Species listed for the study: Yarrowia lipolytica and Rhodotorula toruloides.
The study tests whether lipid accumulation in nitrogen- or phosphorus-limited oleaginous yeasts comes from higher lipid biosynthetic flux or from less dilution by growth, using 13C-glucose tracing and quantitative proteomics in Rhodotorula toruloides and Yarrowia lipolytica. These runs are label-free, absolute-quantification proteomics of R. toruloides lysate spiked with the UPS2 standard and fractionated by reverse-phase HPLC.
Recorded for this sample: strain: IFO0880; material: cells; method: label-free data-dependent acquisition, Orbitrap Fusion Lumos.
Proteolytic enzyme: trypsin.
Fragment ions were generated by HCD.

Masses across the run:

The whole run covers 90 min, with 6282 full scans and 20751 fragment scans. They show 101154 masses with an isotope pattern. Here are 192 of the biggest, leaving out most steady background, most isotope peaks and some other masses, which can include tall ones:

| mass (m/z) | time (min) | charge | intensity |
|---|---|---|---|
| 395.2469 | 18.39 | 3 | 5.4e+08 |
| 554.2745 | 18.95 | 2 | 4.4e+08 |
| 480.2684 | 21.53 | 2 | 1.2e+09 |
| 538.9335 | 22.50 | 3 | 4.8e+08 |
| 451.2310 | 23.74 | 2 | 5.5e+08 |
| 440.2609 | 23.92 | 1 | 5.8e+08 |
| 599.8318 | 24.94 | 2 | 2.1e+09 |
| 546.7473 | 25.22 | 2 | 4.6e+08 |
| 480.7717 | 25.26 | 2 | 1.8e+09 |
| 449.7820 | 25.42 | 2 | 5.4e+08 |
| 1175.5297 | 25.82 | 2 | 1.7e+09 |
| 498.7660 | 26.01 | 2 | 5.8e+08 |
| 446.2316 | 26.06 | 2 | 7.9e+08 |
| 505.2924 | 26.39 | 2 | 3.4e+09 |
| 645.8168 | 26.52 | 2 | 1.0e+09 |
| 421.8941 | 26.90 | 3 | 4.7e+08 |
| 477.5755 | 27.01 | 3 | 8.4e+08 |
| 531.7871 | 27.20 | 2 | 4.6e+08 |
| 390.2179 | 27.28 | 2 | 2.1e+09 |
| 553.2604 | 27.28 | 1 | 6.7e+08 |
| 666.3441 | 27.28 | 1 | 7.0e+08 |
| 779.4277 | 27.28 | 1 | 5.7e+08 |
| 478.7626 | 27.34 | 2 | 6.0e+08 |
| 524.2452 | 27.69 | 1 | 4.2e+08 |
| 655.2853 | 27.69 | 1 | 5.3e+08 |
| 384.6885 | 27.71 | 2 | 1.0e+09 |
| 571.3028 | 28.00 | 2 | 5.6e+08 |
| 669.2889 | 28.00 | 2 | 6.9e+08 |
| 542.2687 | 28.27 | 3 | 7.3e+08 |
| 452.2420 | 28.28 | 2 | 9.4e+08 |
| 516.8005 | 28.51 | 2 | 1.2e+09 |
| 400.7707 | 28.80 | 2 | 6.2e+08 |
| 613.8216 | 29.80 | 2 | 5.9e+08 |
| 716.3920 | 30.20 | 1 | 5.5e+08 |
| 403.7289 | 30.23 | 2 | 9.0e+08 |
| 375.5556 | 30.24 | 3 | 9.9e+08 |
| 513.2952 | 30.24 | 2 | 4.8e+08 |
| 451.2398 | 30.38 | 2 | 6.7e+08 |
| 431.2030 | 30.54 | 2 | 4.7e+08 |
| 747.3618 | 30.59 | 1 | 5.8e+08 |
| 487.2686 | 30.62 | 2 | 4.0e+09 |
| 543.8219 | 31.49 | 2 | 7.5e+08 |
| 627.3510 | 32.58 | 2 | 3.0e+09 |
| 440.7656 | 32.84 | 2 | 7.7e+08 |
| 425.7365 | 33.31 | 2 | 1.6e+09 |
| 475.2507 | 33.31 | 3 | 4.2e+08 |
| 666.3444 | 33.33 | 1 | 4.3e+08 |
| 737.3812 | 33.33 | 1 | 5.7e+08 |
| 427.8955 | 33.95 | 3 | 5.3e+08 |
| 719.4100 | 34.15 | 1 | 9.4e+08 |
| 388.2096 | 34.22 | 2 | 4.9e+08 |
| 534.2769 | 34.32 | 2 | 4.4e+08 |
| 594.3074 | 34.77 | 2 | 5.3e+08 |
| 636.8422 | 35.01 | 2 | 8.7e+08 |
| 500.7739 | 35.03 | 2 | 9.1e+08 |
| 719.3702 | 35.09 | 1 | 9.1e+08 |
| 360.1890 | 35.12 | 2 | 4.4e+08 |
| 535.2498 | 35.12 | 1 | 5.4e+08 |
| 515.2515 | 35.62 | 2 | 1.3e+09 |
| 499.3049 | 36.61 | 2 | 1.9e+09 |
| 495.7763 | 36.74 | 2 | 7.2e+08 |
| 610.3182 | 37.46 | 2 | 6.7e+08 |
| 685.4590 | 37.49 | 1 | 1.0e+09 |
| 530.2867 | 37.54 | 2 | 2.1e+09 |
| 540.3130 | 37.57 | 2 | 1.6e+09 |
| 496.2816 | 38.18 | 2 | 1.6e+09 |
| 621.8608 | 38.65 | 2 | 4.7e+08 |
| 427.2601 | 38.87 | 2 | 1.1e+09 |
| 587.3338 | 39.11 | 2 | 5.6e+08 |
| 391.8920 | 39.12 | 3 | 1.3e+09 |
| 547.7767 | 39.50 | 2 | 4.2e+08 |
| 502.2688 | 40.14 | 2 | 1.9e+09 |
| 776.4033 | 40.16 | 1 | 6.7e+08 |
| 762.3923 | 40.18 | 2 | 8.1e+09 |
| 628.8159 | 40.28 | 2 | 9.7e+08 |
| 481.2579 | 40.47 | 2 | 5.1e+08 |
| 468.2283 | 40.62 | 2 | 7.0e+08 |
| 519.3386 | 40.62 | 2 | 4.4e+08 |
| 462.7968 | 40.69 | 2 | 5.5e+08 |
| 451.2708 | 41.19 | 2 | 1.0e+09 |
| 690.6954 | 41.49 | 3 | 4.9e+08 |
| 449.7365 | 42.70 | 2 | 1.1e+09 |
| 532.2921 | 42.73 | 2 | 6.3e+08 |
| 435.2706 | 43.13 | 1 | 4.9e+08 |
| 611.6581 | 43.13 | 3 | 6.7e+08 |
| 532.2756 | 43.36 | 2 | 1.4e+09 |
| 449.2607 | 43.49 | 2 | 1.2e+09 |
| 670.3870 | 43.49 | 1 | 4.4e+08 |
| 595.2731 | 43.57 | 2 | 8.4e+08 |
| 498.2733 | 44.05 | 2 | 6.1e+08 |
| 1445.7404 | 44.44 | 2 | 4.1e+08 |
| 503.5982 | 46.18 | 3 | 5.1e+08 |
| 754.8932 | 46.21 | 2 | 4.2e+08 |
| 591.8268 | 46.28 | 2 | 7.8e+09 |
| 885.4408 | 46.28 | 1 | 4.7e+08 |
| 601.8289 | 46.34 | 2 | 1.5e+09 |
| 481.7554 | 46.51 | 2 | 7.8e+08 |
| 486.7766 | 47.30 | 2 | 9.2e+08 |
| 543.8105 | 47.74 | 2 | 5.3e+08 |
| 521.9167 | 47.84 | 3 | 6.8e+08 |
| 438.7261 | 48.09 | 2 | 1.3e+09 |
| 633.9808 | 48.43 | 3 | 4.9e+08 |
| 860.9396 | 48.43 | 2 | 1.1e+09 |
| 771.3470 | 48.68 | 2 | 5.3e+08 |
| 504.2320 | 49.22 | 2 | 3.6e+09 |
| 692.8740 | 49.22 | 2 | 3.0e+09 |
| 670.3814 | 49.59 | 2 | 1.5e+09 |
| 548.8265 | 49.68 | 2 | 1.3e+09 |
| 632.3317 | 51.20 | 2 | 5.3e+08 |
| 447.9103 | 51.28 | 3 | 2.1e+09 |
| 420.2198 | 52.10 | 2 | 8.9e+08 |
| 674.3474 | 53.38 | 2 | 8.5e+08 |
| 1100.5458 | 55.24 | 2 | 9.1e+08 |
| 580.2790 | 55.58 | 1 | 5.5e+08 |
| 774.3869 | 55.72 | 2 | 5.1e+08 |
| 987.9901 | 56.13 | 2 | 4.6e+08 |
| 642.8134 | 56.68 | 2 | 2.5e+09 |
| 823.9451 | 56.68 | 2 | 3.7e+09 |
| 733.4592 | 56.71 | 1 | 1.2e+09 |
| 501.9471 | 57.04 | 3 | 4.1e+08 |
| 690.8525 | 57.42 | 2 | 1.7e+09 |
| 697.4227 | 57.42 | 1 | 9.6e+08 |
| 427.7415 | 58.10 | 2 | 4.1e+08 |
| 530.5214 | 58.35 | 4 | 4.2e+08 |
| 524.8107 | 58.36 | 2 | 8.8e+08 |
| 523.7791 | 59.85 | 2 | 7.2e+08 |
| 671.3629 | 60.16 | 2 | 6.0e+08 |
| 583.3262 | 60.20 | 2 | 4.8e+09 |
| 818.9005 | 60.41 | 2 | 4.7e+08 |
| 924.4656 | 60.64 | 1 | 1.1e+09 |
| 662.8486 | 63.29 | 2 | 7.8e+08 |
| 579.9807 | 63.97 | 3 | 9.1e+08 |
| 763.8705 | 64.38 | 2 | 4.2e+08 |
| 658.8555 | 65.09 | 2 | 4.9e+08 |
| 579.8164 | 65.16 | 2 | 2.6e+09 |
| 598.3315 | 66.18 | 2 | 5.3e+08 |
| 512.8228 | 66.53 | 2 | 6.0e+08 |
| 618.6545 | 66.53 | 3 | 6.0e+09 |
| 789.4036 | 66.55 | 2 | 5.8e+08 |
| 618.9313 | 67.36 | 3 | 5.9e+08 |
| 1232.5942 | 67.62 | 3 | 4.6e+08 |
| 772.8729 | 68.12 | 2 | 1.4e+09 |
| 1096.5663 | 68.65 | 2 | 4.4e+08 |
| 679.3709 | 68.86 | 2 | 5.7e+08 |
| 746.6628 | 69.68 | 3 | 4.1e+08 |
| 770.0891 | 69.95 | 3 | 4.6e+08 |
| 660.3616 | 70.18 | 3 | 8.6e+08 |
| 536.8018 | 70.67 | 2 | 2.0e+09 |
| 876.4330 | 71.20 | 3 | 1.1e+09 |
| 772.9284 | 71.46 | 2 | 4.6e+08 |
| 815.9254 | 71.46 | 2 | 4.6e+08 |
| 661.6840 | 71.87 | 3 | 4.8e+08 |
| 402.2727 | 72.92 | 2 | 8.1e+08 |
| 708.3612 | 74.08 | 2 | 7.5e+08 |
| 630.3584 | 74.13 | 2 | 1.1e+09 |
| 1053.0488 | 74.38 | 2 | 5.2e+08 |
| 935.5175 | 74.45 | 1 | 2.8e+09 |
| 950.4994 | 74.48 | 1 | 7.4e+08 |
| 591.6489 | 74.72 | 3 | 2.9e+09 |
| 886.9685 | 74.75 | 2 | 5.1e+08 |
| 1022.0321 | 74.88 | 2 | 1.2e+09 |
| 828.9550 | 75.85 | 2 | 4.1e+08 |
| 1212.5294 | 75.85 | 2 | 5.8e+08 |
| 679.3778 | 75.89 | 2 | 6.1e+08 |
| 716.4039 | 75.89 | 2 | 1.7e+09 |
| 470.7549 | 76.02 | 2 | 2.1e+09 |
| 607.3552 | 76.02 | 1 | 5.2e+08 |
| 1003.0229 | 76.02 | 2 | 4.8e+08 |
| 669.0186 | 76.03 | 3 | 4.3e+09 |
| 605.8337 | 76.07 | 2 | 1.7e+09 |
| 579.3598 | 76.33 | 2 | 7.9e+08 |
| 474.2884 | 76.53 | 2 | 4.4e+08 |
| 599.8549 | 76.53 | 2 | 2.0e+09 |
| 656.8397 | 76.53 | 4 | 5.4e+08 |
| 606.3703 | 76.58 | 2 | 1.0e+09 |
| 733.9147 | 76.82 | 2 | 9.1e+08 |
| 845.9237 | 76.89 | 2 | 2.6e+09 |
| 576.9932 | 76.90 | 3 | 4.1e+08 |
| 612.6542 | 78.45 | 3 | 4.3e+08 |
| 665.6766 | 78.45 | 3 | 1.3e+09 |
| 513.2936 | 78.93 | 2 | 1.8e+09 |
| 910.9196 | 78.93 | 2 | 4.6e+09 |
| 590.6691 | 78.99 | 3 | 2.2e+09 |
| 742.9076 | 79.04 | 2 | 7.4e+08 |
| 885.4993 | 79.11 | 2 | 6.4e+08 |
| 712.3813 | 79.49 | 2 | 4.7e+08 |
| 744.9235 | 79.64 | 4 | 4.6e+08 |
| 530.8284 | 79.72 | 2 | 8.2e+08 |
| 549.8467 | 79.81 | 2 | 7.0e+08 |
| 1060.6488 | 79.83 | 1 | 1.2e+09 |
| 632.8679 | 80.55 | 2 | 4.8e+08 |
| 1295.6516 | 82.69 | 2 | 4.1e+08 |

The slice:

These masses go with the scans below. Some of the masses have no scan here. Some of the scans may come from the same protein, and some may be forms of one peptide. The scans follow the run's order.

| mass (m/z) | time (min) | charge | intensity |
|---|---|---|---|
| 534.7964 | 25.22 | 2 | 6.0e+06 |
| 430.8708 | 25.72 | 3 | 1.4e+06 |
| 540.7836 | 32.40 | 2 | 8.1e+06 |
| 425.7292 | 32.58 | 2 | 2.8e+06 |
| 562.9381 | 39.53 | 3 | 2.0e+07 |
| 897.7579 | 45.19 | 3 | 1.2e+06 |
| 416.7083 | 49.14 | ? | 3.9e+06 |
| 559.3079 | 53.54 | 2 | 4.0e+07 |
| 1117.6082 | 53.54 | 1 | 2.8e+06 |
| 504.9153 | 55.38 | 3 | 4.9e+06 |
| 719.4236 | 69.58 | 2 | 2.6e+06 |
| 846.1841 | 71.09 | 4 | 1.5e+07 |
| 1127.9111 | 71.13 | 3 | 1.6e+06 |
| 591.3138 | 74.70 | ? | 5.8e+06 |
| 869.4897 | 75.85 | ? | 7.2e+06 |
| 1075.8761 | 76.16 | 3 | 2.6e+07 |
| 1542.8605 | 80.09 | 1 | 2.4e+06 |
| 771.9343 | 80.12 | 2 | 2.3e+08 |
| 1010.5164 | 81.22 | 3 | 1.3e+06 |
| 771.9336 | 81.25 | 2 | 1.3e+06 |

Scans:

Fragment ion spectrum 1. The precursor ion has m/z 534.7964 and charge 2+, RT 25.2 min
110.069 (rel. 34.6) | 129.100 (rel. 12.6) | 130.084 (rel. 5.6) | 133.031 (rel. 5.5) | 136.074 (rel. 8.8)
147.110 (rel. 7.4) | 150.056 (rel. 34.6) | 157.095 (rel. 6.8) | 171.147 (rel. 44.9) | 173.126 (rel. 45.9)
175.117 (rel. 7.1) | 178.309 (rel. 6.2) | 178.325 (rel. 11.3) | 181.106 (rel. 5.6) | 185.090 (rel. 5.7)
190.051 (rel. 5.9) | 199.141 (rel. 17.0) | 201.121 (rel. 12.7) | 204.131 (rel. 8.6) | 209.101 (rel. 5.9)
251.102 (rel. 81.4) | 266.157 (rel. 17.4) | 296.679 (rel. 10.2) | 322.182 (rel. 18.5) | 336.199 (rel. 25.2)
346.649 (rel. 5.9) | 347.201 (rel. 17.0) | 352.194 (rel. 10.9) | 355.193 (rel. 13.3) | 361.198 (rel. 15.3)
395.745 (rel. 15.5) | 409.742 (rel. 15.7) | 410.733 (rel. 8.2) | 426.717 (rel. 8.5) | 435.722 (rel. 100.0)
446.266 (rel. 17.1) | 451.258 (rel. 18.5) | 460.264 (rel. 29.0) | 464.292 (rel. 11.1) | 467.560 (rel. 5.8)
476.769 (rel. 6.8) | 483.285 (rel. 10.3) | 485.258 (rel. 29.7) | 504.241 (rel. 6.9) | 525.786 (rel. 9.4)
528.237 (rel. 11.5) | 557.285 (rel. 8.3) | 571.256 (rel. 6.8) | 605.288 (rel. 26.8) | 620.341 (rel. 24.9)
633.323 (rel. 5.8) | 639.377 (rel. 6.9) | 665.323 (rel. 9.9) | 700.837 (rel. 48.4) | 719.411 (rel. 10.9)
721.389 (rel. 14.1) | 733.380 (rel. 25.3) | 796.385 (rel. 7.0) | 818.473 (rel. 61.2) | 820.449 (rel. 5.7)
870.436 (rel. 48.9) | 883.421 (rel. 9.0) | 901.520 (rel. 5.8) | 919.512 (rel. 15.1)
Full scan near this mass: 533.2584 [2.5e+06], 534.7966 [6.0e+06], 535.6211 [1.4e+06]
Labelled peaks: y1 at 150.06 | y2 at 251.10 | y6 at 605.29 | y7 at 733.38 | y8 at 870.44 | y8(2+) at 435.72 | y9(2+) at 485.26 | b2 at 199.14 | b3 at 336.20 | b4 at 464.29 | b7 at 719.41 | b8 at 818.47 | b8(2+) at 409.74 | b9(2+) at 460.26 | y8-H2O(2+) at 426.72 | b9-H2O at 901.52 | b9-H2O(2+) at 451.26 | a2 at 171.15 | parent-H2O(2+) at 525.79 | internal GV-CO at 129.10 | internal GV at 157.10 | internal VT-CO at 173.13 | internal VT at 201.12 | internal HK at 266.16 | internal PTGV at 355.19 | H immonium at 110.07
Candidates, best first:
1. VVHKPTGVTM (confident)

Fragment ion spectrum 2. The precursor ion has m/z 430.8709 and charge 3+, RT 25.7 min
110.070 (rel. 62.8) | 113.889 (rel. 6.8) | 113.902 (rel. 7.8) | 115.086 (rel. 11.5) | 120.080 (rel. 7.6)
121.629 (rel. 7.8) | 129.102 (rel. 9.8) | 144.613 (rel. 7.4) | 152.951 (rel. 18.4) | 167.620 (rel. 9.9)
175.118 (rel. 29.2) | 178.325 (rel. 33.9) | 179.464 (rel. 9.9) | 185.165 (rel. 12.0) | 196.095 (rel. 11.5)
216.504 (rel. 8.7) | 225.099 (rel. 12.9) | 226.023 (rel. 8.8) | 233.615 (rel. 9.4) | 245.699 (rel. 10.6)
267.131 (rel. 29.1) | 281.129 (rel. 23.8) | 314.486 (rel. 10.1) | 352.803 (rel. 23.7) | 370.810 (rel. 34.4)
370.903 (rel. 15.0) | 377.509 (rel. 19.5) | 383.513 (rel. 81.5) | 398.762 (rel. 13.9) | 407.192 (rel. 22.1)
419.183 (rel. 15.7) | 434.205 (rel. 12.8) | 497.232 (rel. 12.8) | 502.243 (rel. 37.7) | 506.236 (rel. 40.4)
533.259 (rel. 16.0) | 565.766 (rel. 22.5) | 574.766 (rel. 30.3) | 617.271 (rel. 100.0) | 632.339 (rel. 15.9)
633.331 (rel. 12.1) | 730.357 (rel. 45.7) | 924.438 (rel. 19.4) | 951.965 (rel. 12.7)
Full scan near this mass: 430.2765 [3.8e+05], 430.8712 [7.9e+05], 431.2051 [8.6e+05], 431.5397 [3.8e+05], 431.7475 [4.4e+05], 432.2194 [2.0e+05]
Labelled peaks: y1 at 175.12 | y3 at 502.24 | y4 at 617.27 | y5 at 730.36 | y6(2+) at 434.21 | y7 at 924.44 | y8(2+) at 506.24 | y9(2+) at 574.77 | y9(3+) at 383.51 | y10(3+) at 407.19 | b6(2+) at 281.13 | y8-H2O(2+) at 497.23 | y9-H2O(2+) at 565.77 | a2 at 115.09 | internal HS at 225.10 | H immonium at 110.07
Candidates, best first:
1. AAHSGHLDVC(+125.05)R (confident)

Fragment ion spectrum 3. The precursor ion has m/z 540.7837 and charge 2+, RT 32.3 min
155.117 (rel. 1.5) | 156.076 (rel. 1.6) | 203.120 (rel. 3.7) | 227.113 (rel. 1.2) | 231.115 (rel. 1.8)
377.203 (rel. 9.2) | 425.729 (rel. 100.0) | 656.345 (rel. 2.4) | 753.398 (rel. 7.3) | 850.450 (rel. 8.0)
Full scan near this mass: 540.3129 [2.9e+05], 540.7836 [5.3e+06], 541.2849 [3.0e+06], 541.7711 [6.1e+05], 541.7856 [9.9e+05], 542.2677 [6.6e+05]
Labelled peaks: y8 at 656.35 | y9 at 753.40 | y9(2+) at 377.20 | y10 at 850.45 | y10(2+) at 425.73 | b2 at 231.12 | a2 at 203.12
Candidates, best first:
1. VMPPGGGGVPGR (fairly confident)

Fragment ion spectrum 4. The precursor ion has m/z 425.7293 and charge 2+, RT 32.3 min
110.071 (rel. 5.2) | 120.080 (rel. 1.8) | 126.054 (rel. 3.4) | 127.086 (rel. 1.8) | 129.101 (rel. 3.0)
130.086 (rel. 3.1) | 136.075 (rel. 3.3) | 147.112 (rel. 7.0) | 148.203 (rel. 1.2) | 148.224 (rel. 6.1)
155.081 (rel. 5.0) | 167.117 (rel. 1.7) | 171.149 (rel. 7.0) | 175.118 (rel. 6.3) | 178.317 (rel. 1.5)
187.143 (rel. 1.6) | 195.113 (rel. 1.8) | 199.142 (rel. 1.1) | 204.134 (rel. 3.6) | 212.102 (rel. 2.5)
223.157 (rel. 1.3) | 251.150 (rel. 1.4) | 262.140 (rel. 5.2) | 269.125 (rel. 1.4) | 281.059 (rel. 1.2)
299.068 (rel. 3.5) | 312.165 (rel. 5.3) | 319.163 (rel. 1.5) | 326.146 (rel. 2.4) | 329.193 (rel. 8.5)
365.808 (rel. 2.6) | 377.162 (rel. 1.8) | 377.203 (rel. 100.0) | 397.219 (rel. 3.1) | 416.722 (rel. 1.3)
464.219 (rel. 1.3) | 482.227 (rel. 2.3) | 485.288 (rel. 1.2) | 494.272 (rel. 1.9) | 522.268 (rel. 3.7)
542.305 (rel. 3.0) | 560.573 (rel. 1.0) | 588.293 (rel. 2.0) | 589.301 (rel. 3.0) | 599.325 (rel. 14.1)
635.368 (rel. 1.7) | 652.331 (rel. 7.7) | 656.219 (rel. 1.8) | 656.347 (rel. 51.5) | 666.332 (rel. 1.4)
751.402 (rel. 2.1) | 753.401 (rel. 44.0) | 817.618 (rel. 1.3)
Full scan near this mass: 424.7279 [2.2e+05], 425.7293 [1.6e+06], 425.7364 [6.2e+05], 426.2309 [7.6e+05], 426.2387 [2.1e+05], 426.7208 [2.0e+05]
Relative to scan 3, the neutral mass is about 230.11 Da lighter. Recurring here: that scan's y8, y9 and y9(2+).
Labelled peaks: y1 at 175.12 | y3 at 329.19 | y5 at 485.29 | y6 at 542.31 | y7 at 599.33 | y8 at 656.35 | y9 at 753.40 | y9(2+) at 377.20 | b2 at 195.11 | b7 at 522.27 | y3-NH3 at 312.17 | a2 at 167.12 | a7 at 494.27 | parent-H2O(2+) at 416.72 | internal PG-CO at 127.09 | internal PG at 155.08 | internal PGG at 212.10 | internal PGGG at 269.13 | internal PGGGG at 326.15
Candidates, best first:
1. PPGGGGVPGR (confident)

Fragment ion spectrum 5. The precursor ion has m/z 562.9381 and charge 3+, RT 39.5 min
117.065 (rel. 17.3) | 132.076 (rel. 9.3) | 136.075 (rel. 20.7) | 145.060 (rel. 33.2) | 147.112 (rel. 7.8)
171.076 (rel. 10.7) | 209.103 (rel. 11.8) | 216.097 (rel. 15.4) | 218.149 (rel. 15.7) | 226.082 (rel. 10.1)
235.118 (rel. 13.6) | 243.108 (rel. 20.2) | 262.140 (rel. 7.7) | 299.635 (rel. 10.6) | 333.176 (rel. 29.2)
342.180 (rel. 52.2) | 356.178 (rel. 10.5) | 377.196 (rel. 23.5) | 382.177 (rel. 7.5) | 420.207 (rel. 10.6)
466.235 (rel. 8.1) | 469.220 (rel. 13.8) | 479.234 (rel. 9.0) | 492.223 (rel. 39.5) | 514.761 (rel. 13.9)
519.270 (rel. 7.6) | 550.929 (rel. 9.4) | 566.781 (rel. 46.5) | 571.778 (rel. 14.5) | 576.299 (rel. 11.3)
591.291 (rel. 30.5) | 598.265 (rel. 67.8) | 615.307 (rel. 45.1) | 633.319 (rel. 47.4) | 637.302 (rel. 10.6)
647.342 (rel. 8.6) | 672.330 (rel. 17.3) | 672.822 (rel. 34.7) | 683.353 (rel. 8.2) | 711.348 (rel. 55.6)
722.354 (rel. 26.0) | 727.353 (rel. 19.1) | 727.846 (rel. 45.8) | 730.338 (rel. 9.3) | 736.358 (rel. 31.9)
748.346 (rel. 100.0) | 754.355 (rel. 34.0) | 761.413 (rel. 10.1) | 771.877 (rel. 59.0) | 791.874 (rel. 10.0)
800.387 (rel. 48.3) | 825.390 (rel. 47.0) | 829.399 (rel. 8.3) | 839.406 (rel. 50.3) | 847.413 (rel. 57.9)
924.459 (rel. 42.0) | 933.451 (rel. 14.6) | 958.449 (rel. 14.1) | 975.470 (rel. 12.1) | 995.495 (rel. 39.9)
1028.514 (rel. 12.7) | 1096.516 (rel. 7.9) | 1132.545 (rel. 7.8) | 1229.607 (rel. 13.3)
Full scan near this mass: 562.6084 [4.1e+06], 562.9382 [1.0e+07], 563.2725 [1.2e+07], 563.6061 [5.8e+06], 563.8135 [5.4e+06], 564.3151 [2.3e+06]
Labelled peaks: y3 at 377.20 | y4 at 492.22 | y5 at 591.29 | y6 at 754.36 | y7 at 825.39 | y8 at 924.46 | y9 at 995.50 | y10 at 1132.55 | y10(2+) at 566.78 | y11 at 1229.61 | y11(2+) at 615.31 | y12(2+) at 672.33 | y13(2+) at 736.36 | y14(2+) at 771.88 | y15(2+) at 800.39 | b2 at 145.06 | b3 at 216.10 | b8(2+) at 382.18 | b10 at 933.45 | b11 at 1096.52 | y13-H2O(2+) at 727.35 | y13-NH3(2+) at 727.85 | y15-NH3(2+) at 791.87 | a2 at 117.07 | internal HA at 209.10 | internal PH at 235.12 | internal QN at 243.11 | Y immonium at 136.08
Candidates, best first:
1. SGAQNPHAVAYVDAMR (confident)

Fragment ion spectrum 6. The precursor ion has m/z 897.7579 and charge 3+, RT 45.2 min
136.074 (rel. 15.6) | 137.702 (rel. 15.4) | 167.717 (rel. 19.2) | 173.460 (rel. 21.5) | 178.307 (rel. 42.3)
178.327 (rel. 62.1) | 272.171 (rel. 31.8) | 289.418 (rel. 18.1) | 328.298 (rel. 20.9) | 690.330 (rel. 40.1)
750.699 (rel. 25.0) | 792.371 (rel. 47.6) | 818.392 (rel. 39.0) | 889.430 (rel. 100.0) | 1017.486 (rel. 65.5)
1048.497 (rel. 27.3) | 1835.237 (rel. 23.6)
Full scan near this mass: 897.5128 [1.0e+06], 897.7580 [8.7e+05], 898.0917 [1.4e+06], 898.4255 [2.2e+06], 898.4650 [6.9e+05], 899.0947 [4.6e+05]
Labelled peaks: y5 at 690.33 | y6 at 818.39 | y7 at 889.43 | y8 at 1017.49 | Y immonium at 136.07
Candidates, best first:
1. ATYSQM(+15.99)HVLEQQELQAQMQQQR (tentative)

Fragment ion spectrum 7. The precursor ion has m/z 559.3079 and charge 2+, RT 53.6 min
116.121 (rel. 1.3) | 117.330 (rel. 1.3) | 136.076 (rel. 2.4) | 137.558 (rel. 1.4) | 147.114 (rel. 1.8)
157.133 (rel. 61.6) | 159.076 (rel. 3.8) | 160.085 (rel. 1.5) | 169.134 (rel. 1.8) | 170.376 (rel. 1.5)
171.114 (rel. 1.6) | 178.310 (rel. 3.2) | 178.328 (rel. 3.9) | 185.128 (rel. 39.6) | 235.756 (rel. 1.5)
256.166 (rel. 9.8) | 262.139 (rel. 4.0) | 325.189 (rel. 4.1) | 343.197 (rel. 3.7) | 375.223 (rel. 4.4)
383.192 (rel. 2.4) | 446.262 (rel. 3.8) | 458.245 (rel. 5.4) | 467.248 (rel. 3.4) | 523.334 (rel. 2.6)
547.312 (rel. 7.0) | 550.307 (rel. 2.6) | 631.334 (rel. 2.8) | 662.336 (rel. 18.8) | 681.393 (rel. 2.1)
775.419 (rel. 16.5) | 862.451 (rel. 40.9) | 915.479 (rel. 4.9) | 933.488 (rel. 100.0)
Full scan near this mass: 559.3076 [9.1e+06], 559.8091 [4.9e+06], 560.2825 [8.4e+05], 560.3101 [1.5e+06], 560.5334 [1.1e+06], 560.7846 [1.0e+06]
Labelled peaks: y1 at 147.11 | y2 at 262.14 | y3 at 375.22 | y4 at 446.26 | y5 at 547.31 | y6 at 662.34 | y7 at 775.42 | y8 at 862.45 | y9 at 933.49 | y9(2+) at 467.25 | b2 at 185.13 | b3 at 256.17 | b4 at 343.20 | y9-H2O at 915.48 | y9-H2O(2+) at 458.25 | b4-H2O at 325.19 | a2 at 157.13 | parent-H2O(2+) at 550.31 | internal AS at 159.08
Candidates, best first:
1. ALASLDTALDK (confident)

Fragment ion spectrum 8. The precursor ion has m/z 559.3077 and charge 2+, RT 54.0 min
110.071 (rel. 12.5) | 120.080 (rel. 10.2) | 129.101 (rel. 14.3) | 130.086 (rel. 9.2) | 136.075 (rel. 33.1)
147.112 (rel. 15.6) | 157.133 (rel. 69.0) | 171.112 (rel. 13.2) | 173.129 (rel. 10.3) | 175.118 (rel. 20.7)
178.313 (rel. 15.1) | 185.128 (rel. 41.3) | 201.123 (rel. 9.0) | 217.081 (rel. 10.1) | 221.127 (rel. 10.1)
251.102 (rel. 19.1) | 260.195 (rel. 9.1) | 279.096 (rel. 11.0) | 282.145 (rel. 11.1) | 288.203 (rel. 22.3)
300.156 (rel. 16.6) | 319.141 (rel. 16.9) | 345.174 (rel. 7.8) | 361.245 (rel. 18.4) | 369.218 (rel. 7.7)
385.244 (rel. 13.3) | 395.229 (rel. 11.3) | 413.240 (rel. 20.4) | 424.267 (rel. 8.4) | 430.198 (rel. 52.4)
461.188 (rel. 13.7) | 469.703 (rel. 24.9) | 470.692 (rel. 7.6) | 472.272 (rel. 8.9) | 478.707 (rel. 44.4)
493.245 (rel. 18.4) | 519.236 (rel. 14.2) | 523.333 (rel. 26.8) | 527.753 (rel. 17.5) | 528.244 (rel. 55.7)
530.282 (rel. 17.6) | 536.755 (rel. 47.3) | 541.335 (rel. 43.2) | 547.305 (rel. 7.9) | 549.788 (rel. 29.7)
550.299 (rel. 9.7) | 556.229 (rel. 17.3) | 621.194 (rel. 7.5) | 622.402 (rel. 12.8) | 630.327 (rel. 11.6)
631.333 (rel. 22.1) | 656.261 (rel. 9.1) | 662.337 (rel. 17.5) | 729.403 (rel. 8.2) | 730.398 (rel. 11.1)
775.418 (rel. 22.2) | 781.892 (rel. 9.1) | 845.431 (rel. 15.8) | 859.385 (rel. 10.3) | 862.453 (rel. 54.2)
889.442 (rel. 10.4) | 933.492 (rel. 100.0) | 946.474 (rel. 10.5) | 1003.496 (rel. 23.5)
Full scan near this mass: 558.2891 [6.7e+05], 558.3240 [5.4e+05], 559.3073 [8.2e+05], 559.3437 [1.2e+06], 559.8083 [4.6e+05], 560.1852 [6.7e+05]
Same precursor as scan 7 and at about the same time. Shared peaks include scan 7's b2, y1, y5, y6, y7, y8 and y9.
Labelled peaks: y1 at 147.11 | y5 at 547.31 | y6 at 662.34 | y7 at 775.42 | y8 at 862.45 | y9 at 933.49 | b2 at 185.13 | y1-H2O at 129.10 | y1-NH3 at 130.09 | y5-NH3 at 530.28 | y8-NH3 at 845.43 | a2 at 157.13 | parent-H2O(2+) at 550.30 | internal ALD at 300.16 | internal LASL at 385.24
Candidates, best first:
1. ALASLDTALDK (confident)

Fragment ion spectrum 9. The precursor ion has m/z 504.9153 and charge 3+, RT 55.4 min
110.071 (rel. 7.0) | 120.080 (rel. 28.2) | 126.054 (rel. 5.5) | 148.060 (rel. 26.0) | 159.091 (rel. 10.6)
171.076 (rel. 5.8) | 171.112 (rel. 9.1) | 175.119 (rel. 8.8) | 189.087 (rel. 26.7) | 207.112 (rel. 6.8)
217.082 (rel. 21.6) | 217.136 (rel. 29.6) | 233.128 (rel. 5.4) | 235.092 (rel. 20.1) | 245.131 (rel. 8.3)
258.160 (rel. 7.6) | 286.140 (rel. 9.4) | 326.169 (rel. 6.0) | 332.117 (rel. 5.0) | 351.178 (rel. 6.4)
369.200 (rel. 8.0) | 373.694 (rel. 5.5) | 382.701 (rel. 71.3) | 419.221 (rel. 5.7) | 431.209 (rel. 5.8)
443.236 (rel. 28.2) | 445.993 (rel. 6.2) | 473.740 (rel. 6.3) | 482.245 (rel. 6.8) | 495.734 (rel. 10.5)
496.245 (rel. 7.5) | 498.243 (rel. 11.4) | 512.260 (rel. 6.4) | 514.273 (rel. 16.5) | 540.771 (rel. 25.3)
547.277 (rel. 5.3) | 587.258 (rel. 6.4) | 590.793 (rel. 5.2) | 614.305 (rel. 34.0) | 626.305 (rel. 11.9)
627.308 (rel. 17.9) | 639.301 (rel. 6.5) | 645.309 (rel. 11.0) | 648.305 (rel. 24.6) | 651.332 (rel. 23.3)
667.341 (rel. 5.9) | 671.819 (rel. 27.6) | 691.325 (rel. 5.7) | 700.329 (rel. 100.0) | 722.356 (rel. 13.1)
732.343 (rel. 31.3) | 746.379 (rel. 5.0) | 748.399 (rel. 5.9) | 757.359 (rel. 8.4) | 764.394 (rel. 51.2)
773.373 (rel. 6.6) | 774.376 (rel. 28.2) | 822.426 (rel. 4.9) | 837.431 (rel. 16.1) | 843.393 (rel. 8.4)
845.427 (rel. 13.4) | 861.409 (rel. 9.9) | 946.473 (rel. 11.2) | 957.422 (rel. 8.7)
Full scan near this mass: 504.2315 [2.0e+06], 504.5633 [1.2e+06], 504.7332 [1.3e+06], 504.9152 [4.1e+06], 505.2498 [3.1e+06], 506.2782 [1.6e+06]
Labelled peaks: y1 at 175.12 | y4 at 443.24 | y5 at 514.27 | y6 at 651.33 | y6(2+) at 326.17 | y8 at 837.43 | y8(2+) at 419.22 | y9(2+) at 512.26 | y10(2+) at 540.77 | y11(2+) at 614.31 | y12(2+) at 671.82 | y13(2+) at 700.33 | b2 at 171.11 | b3 at 286.14 | y13-H2O(2+) at 691.33 | H immonium at 110.07 | F immonium at 120.08 | W immonium at 159.09
Candidates, best first:
1. IGDFGWSVHAPGNR (confident)

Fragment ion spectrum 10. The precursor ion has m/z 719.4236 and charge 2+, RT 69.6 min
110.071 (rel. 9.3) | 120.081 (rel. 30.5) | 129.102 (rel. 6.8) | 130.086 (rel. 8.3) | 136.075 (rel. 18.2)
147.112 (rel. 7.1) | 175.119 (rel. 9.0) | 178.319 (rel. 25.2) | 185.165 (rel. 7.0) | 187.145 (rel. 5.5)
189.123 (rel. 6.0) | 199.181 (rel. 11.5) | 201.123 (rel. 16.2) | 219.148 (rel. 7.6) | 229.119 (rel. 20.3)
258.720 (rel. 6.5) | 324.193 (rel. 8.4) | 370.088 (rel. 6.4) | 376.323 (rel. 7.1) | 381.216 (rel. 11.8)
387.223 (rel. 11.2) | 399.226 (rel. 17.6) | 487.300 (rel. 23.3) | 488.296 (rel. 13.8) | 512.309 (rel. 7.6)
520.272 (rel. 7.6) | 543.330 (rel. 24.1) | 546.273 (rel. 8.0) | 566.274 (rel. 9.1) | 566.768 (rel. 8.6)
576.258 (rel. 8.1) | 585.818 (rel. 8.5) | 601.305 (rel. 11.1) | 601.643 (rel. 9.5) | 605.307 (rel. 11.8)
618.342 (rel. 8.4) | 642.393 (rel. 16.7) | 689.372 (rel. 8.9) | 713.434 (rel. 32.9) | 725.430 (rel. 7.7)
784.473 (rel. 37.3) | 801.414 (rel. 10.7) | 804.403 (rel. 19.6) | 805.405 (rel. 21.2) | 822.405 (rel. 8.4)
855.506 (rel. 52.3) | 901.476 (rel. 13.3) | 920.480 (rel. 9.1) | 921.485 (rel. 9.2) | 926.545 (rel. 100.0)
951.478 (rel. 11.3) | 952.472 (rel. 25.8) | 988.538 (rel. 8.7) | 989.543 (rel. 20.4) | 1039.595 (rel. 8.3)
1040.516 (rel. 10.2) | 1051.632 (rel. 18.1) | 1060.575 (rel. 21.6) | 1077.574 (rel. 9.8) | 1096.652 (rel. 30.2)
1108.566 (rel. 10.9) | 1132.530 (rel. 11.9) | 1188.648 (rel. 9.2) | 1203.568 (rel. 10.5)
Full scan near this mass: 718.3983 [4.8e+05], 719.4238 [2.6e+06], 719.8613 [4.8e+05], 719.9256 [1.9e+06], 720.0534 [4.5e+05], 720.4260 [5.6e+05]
Labelled peaks: y4 at 387.22 | y5 at 543.33 | y6 at 642.39 | y7 at 713.43 | y8 at 784.47 | y9 at 855.51 | y10 at 926.55 | y12 at 1096.65 | b2 at 229.12 | b4 at 399.23 | b5 at 512.31 | b8 at 725.43 | b11 at 1051.63 | b3-H2O at 324.19 | b4-H2O at 381.22 | a2 at 201.12
Candidates, best first:
1. EVLGIAAAAVRPGIT (confident)

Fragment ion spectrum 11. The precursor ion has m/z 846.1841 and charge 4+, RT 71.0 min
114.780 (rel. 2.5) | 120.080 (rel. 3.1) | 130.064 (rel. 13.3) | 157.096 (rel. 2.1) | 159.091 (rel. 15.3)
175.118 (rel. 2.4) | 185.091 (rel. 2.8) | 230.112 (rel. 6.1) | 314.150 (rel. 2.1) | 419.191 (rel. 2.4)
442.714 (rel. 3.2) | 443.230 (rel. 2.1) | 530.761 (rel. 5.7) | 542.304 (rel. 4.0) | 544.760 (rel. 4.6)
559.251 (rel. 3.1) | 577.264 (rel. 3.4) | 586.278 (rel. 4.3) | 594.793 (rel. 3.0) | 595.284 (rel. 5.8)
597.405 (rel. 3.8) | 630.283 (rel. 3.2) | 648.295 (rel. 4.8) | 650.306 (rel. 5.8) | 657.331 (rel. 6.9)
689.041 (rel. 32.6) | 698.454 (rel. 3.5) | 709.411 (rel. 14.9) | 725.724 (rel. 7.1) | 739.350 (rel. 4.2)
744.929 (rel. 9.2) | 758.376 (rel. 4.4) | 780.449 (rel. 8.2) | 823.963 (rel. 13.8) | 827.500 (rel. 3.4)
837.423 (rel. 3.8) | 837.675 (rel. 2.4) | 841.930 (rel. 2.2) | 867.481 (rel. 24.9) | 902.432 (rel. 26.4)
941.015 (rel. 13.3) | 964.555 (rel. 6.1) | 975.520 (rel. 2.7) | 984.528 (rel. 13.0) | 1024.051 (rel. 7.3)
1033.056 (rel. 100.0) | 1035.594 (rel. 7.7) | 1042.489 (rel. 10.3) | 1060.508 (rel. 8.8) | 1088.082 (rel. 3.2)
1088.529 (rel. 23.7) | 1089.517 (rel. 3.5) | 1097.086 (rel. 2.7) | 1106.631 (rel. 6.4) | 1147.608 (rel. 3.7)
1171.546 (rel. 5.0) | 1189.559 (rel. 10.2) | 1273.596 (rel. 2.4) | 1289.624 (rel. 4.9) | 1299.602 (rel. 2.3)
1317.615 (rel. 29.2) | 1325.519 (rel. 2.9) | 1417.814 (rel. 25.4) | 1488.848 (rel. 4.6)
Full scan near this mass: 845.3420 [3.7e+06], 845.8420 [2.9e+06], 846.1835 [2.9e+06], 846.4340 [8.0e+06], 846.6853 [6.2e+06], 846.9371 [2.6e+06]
Labelled peaks: y1 at 175.12 | y5 at 597.41 | y6 at 698.45 | y7 at 827.50 | y8 at 964.56 | y9 at 1035.59 | y10 at 1106.63 | y13 at 1417.81 | y13(2+) at 709.41 | y14 at 1488.85 | y14(2+) at 744.93 | y15(2+) at 780.45 | y16(2+) at 823.96 | y17(2+) at 867.48 | y18(2+) at 941.02 | y19(2+) at 984.53 | y20(2+) at 1033.06 | y20(3+) at 689.04 | y21(2+) at 1097.09 | y22(2+) at 1147.61 | b5 at 542.30 | b6 at 657.33 | b7 at 758.38 | b9 at 902.43 | b10(2+) at 544.76 | b11 at 1189.56 | b11(2+) at 595.28 | b12 at 1317.62 | y19-H2O(2+) at 975.52 | y20-H2O(2+) at 1024.05 | y21-H2O(2+) at 1088.08 | b9-H2O(2+) at 442.71 | b11-H2O at 1171.55 | b11-H2O(2+) at 586.28 | b12-H2O at 1299.60 | b12-H2O(2+) at 650.31 | a12 at 1289.62 | parent-NH3(4+) at 841.93 | internal PS-CO at 157.10 | internal PS at 185.09 | internal TQ at 230.11 | internal PSFS at 419.19 | internal PSFSSA at 577.26 | F immonium at 120.08 | W immonium at 159.09
Candidates, best first:
1. RASQVDTSGWTQPSFSSAAPTLAAHETPLVIR (confident)

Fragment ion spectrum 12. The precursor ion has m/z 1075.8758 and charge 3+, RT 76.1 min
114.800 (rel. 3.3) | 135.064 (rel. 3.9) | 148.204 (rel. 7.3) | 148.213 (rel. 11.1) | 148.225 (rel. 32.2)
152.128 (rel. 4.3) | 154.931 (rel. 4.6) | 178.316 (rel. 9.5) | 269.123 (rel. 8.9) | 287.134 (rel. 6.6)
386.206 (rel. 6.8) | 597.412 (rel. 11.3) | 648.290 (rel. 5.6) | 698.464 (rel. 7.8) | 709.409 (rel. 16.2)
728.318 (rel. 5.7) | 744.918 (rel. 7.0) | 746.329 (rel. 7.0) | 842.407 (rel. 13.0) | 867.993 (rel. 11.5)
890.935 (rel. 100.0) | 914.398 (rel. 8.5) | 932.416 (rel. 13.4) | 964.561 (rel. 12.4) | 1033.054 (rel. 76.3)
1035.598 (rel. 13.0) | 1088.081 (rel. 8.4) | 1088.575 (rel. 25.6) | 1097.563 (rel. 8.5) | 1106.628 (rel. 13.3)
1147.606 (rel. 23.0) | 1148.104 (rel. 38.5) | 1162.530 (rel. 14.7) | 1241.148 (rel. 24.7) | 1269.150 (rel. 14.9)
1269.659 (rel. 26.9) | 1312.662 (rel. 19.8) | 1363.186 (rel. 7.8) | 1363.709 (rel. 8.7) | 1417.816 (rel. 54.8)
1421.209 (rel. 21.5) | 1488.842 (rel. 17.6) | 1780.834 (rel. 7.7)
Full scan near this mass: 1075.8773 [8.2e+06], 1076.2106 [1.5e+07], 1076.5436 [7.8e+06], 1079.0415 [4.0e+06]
Relative to scan 11, the neutral mass is about 156.10 Da lighter. The peaks in common include scan 11's y9, y10, y13, y13(2+), y14, y14(2+), y20(2+) and y22(2+). Moved by the same mass: scan 11's b5 to 386.21 (b4 here), b9 to 746.33 (b8 here).
Labelled peaks: y5 at 597.41 | y6 at 698.46 | y8 at 964.56 | y9 at 1035.60 | y10 at 1106.63 | y13 at 1417.82 | y13(2+) at 709.41 | y14 at 1488.84 | y14(2+) at 744.92 | y20(2+) at 1033.05 | y22(2+) at 1147.61 | y24(2+) at 1269.15 | y25(2+) at 1312.66 | y26(2+) at 1363.19 | b3 at 287.13 | b4 at 386.21 | b8 at 746.33 | b9 at 932.42 | y21-H2O(2+) at 1088.08 | y21-NH3(2+) at 1088.58 | b3-H2O at 269.12 | b8-H2O at 728.32 | b9-H2O at 914.40 | y22(2+) 13C at 1148.10 | y24(2+) 13C at 1269.66
Candidates, best first:
1. ASQVDTSGWTQPSFSSAAPTLAAHETPLVIR (confident)

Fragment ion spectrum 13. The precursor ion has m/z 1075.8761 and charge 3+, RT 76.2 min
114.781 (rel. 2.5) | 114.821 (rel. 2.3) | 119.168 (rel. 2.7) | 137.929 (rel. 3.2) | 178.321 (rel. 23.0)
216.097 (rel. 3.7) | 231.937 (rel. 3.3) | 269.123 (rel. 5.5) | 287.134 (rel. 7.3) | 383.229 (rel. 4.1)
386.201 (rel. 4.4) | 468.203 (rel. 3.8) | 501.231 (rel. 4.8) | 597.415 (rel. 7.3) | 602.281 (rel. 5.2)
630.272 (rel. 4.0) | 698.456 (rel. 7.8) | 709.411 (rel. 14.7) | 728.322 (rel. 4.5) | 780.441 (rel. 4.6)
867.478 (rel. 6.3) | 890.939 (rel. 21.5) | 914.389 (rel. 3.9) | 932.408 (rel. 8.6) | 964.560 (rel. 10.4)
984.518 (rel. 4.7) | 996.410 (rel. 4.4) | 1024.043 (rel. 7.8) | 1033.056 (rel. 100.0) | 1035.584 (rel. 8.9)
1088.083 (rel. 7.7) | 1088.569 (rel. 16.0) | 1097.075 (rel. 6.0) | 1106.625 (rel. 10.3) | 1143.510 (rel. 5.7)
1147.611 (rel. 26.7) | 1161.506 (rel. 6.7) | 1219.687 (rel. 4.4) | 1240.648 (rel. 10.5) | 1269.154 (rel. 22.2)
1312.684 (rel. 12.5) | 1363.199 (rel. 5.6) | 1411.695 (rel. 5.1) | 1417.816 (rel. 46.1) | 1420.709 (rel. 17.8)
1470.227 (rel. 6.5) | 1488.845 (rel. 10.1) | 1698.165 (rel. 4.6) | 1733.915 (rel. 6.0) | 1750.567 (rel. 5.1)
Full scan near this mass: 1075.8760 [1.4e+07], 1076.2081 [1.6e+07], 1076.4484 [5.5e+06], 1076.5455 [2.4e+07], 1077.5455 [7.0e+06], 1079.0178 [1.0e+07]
Same precursor as scan 12 and at about the same time. Shared peaks include that scan's y13, y13(2+), y14, y20(2+), y22(2+), y24(2+), y25(2+) and y26(2+).
Labelled peaks: y5 at 597.42 | y6 at 698.46 | y8 at 964.56 | y9 at 1035.58 | y10 at 1106.63 | y13 at 1417.82 | y13(2+) at 709.41 | y14 at 1488.85 | y15(2+) at 780.44 | y17(2+) at 867.48 | y19(2+) at 984.52 | y20(2+) at 1033.06 | y21(2+) at 1097.08 | y22(2+) at 1147.61 | y23(2+) at 1240.65 | y24(2+) at 1269.15 | y25(2+) at 1312.68 | y26(2+) at 1363.20 | y27(2+) at 1420.71 | y28(2+) at 1470.23 | b3 at 287.13 | b4 at 386.20 | b5 at 501.23 | b6 at 602.28 | b9 at 932.41 | b11 at 1161.51 | y20-H2O(2+) at 1024.04 | y21-H2O(2+) at 1088.08 | y21-NH3(2+) at 1088.57 | b3-H2O at 269.12 | b8-H2O at 728.32 | b9-H2O at 914.39 | b11-H2O at 1143.51 | internal SQ at 216.10 | internal APTL at 383.23
Candidates, best first:
1. ASQVDTSGWTQPSFSSAAPTLAAHETPLVIR (confident)

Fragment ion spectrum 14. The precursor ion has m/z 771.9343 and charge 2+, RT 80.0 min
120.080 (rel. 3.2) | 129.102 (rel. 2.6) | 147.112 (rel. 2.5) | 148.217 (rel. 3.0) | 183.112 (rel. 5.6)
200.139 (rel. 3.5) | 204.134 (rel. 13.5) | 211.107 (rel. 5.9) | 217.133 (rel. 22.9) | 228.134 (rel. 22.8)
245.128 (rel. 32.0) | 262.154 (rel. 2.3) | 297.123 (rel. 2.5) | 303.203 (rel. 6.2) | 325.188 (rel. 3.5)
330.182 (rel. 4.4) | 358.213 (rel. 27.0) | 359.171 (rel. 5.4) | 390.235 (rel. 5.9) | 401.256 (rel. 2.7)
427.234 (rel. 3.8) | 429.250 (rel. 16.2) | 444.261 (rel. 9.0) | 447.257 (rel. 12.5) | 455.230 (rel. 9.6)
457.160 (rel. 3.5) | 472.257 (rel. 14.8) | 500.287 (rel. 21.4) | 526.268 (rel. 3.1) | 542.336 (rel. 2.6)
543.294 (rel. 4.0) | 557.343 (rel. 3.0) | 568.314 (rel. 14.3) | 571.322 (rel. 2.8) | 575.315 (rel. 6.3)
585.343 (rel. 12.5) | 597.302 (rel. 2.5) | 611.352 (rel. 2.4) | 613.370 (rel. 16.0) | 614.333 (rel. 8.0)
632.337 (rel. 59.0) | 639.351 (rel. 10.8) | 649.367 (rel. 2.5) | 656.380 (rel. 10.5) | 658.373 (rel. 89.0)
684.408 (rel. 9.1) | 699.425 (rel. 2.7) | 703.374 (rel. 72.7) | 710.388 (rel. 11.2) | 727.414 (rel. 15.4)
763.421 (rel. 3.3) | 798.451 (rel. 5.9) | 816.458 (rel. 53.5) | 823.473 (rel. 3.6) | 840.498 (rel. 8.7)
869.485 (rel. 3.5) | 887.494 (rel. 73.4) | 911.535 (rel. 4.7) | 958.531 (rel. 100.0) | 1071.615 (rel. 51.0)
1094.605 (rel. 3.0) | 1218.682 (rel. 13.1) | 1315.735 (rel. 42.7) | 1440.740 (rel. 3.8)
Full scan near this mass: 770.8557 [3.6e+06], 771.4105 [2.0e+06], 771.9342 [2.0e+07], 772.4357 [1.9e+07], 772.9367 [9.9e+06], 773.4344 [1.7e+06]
Labelled peaks: y1 at 147.11 | y2 at 204.13 | y3 at 303.20 | y4 at 390.24 | y5 at 447.26 | y6 at 575.32 | y7 at 632.34 | y8 at 703.37 | y9 at 816.46 | y10 at 887.49 | y11 at 958.53 | y12 at 1071.62 | y13 at 1218.68 | y14 at 1315.74 | y14(2+) at 658.37 | b2 at 228.13 | b3 at 325.19 | b4 at 472.26 | b5 at 585.34 | b6 at 656.38 | b7 at 727.41 | b8 at 840.50 | b9 at 911.54 | y1-H2O at 129.10 | y5-H2O at 429.25 | y9-H2O at 798.45 | y10-H2O at 869.49 | y14-H2O(2+) at 649.37 | b2-NH3 at 211.11 | b4-NH3 at 455.23 | b5-NH3 at 568.31 | b6-NH3 at 639.35 | b7-NH3 at 710.39 | b8-NH3 at 823.47 | a2 at 200.14 | a4 at 444.26 | a5 at 557.34 | parent-NH3(2+) at 763.42 | internal PF-CO at 217.13 | internal PF at 245.13 | internal PFL at 358.21 | internal NPF at 359.17 | internal PFLAA at 500.29 | internal PFLAAI at 613.37 | F immonium at 120.08
Candidates, best first:
1. LNPFLAAIAGQGSVGK (confident)

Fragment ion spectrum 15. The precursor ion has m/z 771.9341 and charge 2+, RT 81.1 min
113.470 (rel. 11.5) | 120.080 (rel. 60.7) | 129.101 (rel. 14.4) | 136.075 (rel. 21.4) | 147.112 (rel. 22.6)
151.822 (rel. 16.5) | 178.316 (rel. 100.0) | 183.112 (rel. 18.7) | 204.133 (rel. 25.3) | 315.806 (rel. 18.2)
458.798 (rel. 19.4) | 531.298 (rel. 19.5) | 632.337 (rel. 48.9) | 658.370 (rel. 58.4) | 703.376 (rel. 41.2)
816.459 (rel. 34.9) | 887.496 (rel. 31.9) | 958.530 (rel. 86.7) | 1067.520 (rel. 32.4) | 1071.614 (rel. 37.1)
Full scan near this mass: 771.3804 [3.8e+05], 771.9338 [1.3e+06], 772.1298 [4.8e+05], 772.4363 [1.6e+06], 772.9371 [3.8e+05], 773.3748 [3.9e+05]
The same precursor as scan 14. Shared peaks include that scan's y2, y7, y8, y9, y10, y11, y12 and y14(2+).
Labelled peaks: y1 at 147.11 | y2 at 204.13 | y7 at 632.34 | y8 at 703.38 | y9 at 816.46 | y10 at 887.50 | y11 at 958.53 | y12 at 1071.61 | y14(2+) at 658.37 | y1-H2O at 129.10 | F immonium at 120.08
Candidates, best first:
1. LNPFLAAIAGQGSVGK (confident)

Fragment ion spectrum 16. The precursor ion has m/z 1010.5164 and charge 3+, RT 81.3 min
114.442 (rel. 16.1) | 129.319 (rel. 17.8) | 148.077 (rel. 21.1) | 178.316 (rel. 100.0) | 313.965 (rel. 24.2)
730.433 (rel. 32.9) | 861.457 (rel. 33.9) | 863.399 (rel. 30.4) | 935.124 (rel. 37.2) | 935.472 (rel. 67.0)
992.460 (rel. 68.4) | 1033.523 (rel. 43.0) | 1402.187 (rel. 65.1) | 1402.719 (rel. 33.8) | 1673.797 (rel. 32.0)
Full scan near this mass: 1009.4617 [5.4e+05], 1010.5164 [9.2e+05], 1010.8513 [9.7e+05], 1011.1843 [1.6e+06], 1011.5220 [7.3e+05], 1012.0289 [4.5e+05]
Labelled peaks: y8 at 730.43 | y9 at 861.46 | y29(2+) at 1402.19 | y29(3+) at 935.12
Candidates, best first:
1. LLPAQANGRPGMQTGASAFQTAMSAVGLAGR (tentative)

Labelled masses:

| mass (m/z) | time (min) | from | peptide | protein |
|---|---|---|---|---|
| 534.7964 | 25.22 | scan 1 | VVHKPTGVTM | mitogen-activated protein kinase kinase (A0A2T0A9M0) |
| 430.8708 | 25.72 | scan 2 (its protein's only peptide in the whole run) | AAHSGHLDVC(+125.05)R | FGENESH: predicted gene_9.412 protein (A0A0K3CL74) (rests on one peptide) |
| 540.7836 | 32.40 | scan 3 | VMPPGGGGVPGR | mitogen-activated protein kinase kinase (A0A2T0A9M0) |
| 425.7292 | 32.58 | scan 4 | PPGGGGVPGR | mitogen-activated protein kinase kinase (A0A2T0A9M0) |
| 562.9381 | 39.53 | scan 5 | SGAQNPHAVAYVDAMR | BY PROTMAP: gi|472580810|gb|EMS18583.1| LisH dimerization motif containing protein [Rhodosporidium toruloides NP11] gi|647399845|emb|CDR44816.1| RHTO0S10e01178g1_1 [Rhodosporidium toruloides] (A0A0K3C9A1) |
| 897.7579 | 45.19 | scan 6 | ATYSQM(+15.99)HVLEQQELQAQMQQQR (uncertain) | BY PROTMAP: gi|472580810|gb|EMS18583.1| LisH dimerization motif containing protein [Rhodosporidium toruloides NP11] gi|647399845|emb|CDR44816.1| RHTO0S10e01178g1_1 [Rhodosporidium toruloides] (A0A0K3C9A1), if the peptide is right |
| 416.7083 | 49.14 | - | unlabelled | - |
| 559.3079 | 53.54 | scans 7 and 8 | ALASLDTALDK | Proteophosphoglycan ppg4 (A0A0K3C5Q5) |
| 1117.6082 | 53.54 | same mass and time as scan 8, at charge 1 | ALASLDTALDK | Proteophosphoglycan ppg4 (A0A0K3C5Q5) |
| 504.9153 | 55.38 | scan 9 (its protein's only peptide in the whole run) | IGDFGWSVHAPGNR | Aurora kinase (A0A0K3CMU6) (rests on one peptide) |
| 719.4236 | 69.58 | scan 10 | EVLGIAAAAVRPGIT | Methionine aminopeptidase (A0A2T0A7N9) |
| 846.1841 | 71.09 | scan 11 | RASQVDTSGWTQPSFSSAAPTLAAHETPLVIR | Proteophosphoglycan ppg4 (A0A0K3C5Q5) |
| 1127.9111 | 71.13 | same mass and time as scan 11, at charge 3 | RASQVDTSGWTQPSFSSAAPTLAAHETPLVIR | Proteophosphoglycan ppg4 (A0A0K3C5Q5) |
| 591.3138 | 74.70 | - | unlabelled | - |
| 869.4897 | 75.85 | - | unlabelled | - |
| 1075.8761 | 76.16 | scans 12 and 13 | ASQVDTSGWTQPSFSSAAPTLAAHETPLVIR | Proteophosphoglycan ppg4 (A0A0K3C5Q5) |
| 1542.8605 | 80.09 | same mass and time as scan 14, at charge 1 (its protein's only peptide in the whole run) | LNPFLAAIAGQGSVGK | Mitochondrial import inner membrane translocase subunit TIM14 (A0A061ALJ9) (rests on one peptide) |
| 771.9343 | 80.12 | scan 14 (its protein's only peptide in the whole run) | LNPFLAAIAGQGSVGK | Mitochondrial import inner membrane translocase subunit TIM14 (A0A061ALJ9) (rests on one peptide) |
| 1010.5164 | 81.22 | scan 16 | LLPAQANGRPGMQTGASAFQTAMSAVGLAGR (uncertain) | BY PROTMAP: gi|472580810|gb|EMS18583.1| LisH dimerization motif containing protein [Rhodosporidium toruloides NP11] gi|647399845|emb|CDR44816.1| RHTO0S10e01178g1_1 [Rhodosporidium toruloides] (A0A0K3C9A1), if the peptide is right |
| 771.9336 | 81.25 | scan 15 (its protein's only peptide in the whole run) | LNPFLAAIAGQGSVGK | Mitochondrial import inner membrane translocase subunit TIM14 (A0A061ALJ9) (rests on one peptide) |

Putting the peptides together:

- Scans 1, 3 and 4: 3 peptides of mitogen-activated protein kinase kinase (AAT19DRAFT_15073, A0A2T0A9M0). These scans cover residues 171-182 and 406-415 of its 679 residues.
- Scans 7, 8, 11, 12 and 13: 3 peptides of Proteophosphoglycan ppg4 (FGENESH: predicted gene_1.34, A0A0K3C5Q5). These scans cover residues 107-117 and 224-255 of its 497 residues.